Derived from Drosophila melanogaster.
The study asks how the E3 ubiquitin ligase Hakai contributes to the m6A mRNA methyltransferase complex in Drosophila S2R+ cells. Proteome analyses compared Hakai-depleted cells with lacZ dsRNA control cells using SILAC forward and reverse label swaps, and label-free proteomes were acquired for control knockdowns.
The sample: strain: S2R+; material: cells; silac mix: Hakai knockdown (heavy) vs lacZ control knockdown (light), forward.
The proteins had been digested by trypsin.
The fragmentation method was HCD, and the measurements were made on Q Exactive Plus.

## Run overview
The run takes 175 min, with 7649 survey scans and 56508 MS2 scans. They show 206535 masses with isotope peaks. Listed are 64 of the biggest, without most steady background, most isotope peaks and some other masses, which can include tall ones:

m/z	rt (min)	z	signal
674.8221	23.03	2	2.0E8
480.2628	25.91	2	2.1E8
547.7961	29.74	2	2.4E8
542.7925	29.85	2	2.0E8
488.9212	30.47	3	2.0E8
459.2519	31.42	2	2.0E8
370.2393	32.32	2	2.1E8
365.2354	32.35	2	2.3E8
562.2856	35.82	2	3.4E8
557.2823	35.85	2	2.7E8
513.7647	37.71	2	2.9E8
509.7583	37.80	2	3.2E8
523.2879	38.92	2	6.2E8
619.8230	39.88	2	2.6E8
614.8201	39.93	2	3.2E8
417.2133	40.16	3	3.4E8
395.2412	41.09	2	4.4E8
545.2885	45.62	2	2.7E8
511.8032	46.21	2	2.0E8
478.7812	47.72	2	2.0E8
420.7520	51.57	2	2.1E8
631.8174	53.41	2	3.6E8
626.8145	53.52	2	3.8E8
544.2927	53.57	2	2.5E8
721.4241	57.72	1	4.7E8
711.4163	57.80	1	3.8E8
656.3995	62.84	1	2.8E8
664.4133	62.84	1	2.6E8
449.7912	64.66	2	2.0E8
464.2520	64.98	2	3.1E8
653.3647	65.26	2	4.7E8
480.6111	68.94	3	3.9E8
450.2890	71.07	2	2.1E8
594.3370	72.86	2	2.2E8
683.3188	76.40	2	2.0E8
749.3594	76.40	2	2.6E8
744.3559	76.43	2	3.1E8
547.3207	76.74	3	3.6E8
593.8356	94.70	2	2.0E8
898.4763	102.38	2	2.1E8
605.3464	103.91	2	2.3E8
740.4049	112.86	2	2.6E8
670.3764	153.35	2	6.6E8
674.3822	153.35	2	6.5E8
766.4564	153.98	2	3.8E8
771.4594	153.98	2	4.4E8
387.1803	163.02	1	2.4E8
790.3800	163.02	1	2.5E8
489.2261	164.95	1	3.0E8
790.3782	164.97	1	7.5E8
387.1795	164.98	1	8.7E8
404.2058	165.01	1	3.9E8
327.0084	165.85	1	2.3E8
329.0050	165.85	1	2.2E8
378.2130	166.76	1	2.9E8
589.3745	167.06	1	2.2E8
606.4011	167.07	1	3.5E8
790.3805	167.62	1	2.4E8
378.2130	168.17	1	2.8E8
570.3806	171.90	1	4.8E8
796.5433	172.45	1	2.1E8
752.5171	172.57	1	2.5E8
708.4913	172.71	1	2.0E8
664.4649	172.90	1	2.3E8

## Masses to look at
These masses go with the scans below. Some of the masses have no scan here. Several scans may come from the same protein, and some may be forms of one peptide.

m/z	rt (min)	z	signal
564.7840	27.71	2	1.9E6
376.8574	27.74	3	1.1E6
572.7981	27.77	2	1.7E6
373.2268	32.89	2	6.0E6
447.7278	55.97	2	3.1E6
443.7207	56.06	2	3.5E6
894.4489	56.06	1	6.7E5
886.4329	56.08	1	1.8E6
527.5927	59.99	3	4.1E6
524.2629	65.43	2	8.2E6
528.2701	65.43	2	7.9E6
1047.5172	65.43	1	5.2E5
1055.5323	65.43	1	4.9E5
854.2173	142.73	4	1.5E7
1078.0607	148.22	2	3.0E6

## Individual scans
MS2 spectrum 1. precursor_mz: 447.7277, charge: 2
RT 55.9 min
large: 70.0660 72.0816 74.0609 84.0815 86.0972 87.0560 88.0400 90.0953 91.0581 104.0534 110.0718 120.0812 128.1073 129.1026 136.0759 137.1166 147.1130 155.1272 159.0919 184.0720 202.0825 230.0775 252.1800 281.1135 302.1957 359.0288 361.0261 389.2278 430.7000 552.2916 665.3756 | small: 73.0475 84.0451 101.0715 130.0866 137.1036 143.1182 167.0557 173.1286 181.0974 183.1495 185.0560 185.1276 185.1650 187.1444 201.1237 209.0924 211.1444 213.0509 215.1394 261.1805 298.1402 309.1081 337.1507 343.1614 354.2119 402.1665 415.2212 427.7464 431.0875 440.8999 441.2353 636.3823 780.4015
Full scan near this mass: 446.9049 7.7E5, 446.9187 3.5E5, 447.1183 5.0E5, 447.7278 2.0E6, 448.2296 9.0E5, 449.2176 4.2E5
What each peak is: 155.1272 y1 +K[+8.0142], 302.1957 y2 +F, 389.2278 y3 +S, 552.2916 y4 +Y, 665.3756 y5 +I, 780.4015 y6 +D, 230.0775 b2 +ND, 343.1614 b3 +I, 137.1166 y1-H2O, 213.0509 b2-NH3, 87.0560 a1, 202.0825 a2, 86.0972 immonium L/I, 88.0400 immonium D, 120.0812 immonium F, 136.0759 immonium Y
Call: NDIYSFK[+8.0142] - confident, 99%

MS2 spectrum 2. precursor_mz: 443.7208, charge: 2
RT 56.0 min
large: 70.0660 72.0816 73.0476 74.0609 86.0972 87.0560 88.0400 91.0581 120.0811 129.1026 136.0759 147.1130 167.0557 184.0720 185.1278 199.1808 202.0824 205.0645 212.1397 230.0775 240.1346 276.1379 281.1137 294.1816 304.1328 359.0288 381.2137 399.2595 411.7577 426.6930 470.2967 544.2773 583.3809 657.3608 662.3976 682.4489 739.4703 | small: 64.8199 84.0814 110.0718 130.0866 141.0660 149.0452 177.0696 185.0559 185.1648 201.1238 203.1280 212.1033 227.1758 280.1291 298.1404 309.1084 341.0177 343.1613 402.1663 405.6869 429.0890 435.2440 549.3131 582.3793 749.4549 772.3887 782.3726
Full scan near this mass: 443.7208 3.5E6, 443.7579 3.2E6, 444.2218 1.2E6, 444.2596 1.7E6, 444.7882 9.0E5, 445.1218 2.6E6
Compared with scan 1, this peptide measures about 8.01 Da lighter. The peaks in common include scan 1's b2 and b3. Shifted by that mass: that scan's y1 to 147.1130, y2 to 294.1816, y3 to 381.2137, y4 to 544.2773, y5 to 657.3608.
What each peak is: 147.1130 y1 +K, 294.1816 y2 +F, 381.2137 y3 +S, 544.2773 y4 +Y, 657.3608 y5 +I, 772.3887 y6 +D, 230.0775 b2 +ND, 343.1613 b3 +I, 129.1026 y1-H2O, 130.0866 y1-NH3, 87.0560 a1, 202.0824 a2, 84.0814 immonium K-NH3, 86.0972 immonium L/I, 88.0400 immonium D, 120.0811 immonium F, 136.0759 immonium Y
Call: NDIYSFK - confident, 99%

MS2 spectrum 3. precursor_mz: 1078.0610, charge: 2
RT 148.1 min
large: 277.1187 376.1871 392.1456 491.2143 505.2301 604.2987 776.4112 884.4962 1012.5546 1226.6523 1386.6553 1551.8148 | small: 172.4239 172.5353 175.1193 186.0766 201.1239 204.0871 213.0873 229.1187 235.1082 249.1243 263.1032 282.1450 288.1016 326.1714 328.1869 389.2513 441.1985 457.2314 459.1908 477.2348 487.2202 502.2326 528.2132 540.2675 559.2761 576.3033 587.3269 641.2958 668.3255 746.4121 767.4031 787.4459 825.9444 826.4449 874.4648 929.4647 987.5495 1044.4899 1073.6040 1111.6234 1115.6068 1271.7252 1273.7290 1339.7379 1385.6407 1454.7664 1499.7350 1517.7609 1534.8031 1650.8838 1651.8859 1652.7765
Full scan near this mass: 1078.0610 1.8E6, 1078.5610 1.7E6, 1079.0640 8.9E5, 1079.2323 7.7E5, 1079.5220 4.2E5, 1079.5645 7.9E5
What each peak is: 175.1193 y1 +R, 587.3269 y5, 787.4459 y7 +SL, 884.4962 y8 +P, 1012.5546 y9 +Q, 1111.6234 y10 +V, 1226.6523 y11 +D, 1339.7379 y12 +L, 1454.7664 y13 +D, 1551.8148 y14 +P, 776.4112 y14++, 1650.8838 y15 +V, 825.9444 y15++, 229.1187 b2 +ID, 376.1871 b3 +F, 505.2301 b4 +E, 604.2987 b5 +V, 929.4647 b8 +PDL, 1044.4899 b9 +D, 767.4031 y14-H2O++, 487.2202 b4-H2O, 201.1239 a2, 477.2348 a4, 576.3033 a5, 213.0873 int. PD, 235.1082 int. DF-CO, 249.1243 int. FE-CO, 263.1032 int. DF, 277.1187 int. FE, 326.1714 int. EVP, 328.1869 int. LDV, 392.1456 int. DFE, 441.1985 int. EVPD, 491.2143 int. DFEV, 540.2675 int. PDLDV, 668.3255 int. PDLDVQ, 826.4449 y15++ isotope, 1651.8859 y15 isotope
Call: IDFEVPDLDVQPSLGNQLR - confident, 99%

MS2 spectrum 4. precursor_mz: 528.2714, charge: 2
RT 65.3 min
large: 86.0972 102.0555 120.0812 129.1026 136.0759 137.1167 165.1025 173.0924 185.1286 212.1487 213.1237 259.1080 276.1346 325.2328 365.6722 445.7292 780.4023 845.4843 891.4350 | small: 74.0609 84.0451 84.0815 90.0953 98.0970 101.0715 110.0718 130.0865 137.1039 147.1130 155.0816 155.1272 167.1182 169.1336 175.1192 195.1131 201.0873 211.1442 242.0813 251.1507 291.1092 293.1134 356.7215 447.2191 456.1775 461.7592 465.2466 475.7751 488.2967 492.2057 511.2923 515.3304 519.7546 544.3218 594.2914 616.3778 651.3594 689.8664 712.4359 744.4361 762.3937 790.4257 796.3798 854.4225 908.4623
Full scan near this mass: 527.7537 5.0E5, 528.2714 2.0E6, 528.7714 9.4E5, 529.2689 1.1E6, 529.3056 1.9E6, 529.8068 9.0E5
What each peak is: 155.1272 y1 +K[+8.0142], 212.1487 y2 +G, 325.2328 y3 +L, 488.2967 y4 +Y, 651.3594 y5 +Y, 780.4023 y6 +E, 908.4623 y7 +Q, 276.1346 b2 +FQ, 137.1167 y1-H2O, 762.3937 y6-H2O, 891.4350 y7-NH3, 445.7292 y7-H2O++, 259.1080 b2-NH3, 519.7546 precursor-NH3++, 293.1134 int. EY, 456.1775 int. EYY, 84.0451 immonium E-H2O, 86.0972 immonium L/I, 101.0715 immonium Q, 102.0555 immonium E, 120.0812 immonium F, 136.0759 immonium Y
Call: FQEYYLGK[+8.0142] - confident, 99%

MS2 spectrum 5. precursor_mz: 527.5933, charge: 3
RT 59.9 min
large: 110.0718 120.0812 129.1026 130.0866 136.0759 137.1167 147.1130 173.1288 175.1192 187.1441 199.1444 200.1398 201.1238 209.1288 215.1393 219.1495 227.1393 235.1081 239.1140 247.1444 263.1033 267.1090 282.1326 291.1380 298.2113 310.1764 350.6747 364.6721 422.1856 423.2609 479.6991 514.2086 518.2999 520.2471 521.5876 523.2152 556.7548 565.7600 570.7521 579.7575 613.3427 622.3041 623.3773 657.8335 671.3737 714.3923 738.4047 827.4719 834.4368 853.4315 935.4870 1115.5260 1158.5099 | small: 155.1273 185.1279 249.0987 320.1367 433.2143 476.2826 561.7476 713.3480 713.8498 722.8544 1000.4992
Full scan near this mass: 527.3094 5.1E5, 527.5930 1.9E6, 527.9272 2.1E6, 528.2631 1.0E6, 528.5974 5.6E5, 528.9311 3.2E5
What each peak is: 147.1130 y1 +K, 310.1764 y2 +Y, 423.2609 y3 +L, 623.3773 y5 +SI, 738.4047 y6 +D, 853.4315 y7 +D, 1000.4992 y8 +F, 1115.5260 y9 +D, 657.8335 y11++ +AK, 267.1090 b2 +HE, 291.1380 b5++ +AKD, 364.6721 b6++ +F, 422.1856 b7++ +D, 479.6991 b8++ +D, 523.2152 b9++ +S, 1158.5099 b10 +I, 579.7575 b10++, 129.1026 y1-H2O, 130.0866 y1-NH3, 713.3480 y12-H2O++, 249.0987 b2-H2O, 320.1367 b3-H2O, 282.1326 b5-H2O++, 514.2086 b9-H2O++, 570.7521 b10-H2O++, 239.1140 a2, 521.5876 precursor-H2O+++, 173.1288 int. SI-CO, 200.1398 int. AK, 201.1238 int. SI, 235.1081 int. DF-CO, 263.1033 int. DF, 110.0718 immonium H, 120.0812 immonium F, 136.0759 immonium Y, 713.8498 y12-H2O++ isotope
Call: HEAKDFDDSILYK - confident, 99%

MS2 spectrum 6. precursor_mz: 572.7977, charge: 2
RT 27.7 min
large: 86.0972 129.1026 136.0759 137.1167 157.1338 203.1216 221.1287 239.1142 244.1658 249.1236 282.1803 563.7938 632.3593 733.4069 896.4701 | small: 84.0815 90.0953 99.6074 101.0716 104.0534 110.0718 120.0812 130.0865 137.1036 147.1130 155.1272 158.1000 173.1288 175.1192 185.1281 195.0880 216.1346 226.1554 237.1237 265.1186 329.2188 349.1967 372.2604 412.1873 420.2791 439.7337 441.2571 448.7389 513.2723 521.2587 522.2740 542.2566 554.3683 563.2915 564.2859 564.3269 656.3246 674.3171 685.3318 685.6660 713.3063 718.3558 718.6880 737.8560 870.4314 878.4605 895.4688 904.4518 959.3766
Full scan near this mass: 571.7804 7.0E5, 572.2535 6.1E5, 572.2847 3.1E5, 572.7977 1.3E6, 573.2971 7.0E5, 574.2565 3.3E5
What each peak is: 155.1272 y1 +K[+8.0142], 420.2791 y3 +K[+8.0142]E, 632.3593 y5 +PD, 733.4069 y6 +T, 896.4701 y7 +Y, 448.7389 y7++, 522.2740 y8++ +F, 249.1236 b2 +TF, 412.1873 b3 +Y, 137.1167 y1-H2O, 878.4605 y7-H2O, 439.7337 y7-H2O++, 513.2723 y8-H2O++, 221.1287 a2, 563.7938 precursor-H2O++, 564.2859 precursor-NH3++, 237.1237 int. YT-CO, 265.1186 int. YT, 349.1967 int. PDK[+8.0142], 120.0812 immonium F, 136.0759 immonium Y
Call: TFYTPDK[+8.0142]EK[+8.0142] - confident, 99%

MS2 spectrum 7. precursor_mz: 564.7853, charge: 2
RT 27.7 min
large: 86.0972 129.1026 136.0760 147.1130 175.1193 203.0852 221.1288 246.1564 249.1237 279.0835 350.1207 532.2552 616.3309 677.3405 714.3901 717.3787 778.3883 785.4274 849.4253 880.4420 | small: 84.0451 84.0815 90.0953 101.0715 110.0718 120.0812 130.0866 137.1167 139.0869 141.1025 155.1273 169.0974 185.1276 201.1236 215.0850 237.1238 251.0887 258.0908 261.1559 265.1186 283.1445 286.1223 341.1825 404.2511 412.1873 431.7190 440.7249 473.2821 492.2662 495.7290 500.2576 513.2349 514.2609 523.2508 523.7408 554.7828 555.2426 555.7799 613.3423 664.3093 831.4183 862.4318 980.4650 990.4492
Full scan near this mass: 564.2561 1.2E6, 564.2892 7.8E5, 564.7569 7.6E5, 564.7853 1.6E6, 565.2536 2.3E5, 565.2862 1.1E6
Against scan 6, the neutral mass is about 16.02 Da lighter. Recurring here: scan 6's b2 and b3. Moved by the same mass, divided by the ion's charge: scan 6's y3 to 404.2511, y5 to 616.3309, y6 to 717.3787, y7 to 880.4420, y7++ to 440.7249.
What each peak is: 147.1130 y1 +K, 404.2511 y3 +KE, 616.3309 y5 +PD, 717.3787 y6 +T, 880.4420 y7 +Y, 440.7249 y7++, 514.2609 y8++ +F, 249.1237 b2 +TF, 412.1873 b3 +Y, 513.2349 b4 +T, 129.1026 y1-H2O, 130.0866 y1-NH3, 862.4318 y7-H2O, 431.7190 y7-H2O++, 221.1288 a2, 555.7799 precursor-H2O++, 237.1238 int. YT-CO, 265.1186 int. YT, 341.1825 int. PDK, 84.0451 immonium E-H2O, 84.0815 immonium K-NH3, 120.0812 immonium F, 136.0760 immonium Y
Call: TFYTPDKEK - confident, 99%
Probable second peptide in the scan: M[+15.9949]MATGM[+15.9949]NIAR, charge 2, m/z 564.25; its peaks: 175.1193 y1, 246.1564 y2, 279.0835 b2, 350.1207 b3, 473.2821 y4, 677.3405 y6, 778.3883 y7, 849.4253 y8, 980.4650 y9

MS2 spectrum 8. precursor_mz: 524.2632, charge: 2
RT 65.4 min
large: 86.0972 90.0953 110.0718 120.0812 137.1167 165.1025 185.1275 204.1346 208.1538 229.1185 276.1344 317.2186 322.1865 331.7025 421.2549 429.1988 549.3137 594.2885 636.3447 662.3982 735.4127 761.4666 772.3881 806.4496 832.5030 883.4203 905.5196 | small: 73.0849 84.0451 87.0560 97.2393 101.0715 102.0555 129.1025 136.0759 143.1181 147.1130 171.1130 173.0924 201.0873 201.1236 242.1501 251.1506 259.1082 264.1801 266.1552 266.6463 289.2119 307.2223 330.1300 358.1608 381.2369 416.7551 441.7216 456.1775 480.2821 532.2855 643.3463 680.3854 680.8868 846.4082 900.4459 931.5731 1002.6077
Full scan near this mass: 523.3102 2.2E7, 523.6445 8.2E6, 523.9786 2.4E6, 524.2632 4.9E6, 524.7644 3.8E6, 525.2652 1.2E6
Against scan 4, this peptide measures about 8.02 Da lighter. The peaks in common include scan 4's b2. Shifted by that mass: that scan's y1 to 147.1130, y2 to 204.1346, y3 to 317.2186, y4 to 480.2821, y5 to 643.3463.
What each peak is: 147.1130 y1 +K, 204.1346 y2 +G, 317.2186 y3 +L, 480.2821 y4 +Y, 643.3463 y5 +Y, 772.3881 y6 +E, 900.4459 y7 +Q, 276.1344 b2 +FQ, 129.1025 y1-H2O, 883.4203 y7-NH3, 441.7216 y7-H2O++, 259.1082 b2-NH3, 456.1775 int. EYY, 84.0451 immonium E-H2O, 86.0972 immonium L/I, 101.0715 immonium Q, 102.0555 immonium E, 120.0812 immonium F, 136.0759 immonium Y
Call: FQEYYLGK - confident, 99%

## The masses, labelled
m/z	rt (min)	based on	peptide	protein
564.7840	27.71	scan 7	TFYTPDKEK	Endoplasmic reticulum lectin 1 (Q9VKC7)
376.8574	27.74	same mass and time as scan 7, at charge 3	TFYTPDKEK	Endoplasmic reticulum lectin 1 (Q9VKC7)
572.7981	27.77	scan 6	TFYTPDK[+8.0142]EK[+8.0142]	Endoplasmic reticulum lectin 1 (Q9VKC7)
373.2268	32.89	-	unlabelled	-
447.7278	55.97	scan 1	NDIYSFK[+8.0142]	Endoplasmic reticulum lectin 1 (Q9VKC7)
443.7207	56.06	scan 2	NDIYSFK	Endoplasmic reticulum lectin 1 (Q9VKC7)
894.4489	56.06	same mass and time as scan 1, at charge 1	NDIYSFK[+8.0142]	Endoplasmic reticulum lectin 1 (Q9VKC7)
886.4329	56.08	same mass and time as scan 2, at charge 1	NDIYSFK	Endoplasmic reticulum lectin 1 (Q9VKC7)
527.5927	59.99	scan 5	HEAKDFDDSILYK	Endoplasmic reticulum lectin 1 (Q9VKC7)
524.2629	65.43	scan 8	FQEYYLGK	Endoplasmic reticulum lectin 1 (Q9VKC7)
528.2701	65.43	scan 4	FQEYYLGK[+8.0142]	Endoplasmic reticulum lectin 1 (Q9VKC7)
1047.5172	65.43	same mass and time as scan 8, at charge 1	FQEYYLGK	Endoplasmic reticulum lectin 1 (Q9VKC7)
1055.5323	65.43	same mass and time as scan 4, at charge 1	FQEYYLGK[+8.0142]	Endoplasmic reticulum lectin 1 (Q9VKC7)
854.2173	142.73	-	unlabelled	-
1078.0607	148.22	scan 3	IDFEVPDLDVQPSLGNQLR	Endoplasmic reticulum lectin 1 (Q9VKC7)

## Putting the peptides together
- Scans 1, 2, 3, 4, 5, 6, 7 and 8: 5 peptides of Endoplasmic reticulum lectin 1 (Dmel\CG6766, Q9VKC7). These scans cover residues 24-64, 133-140 and 209-215 of its 525 residues.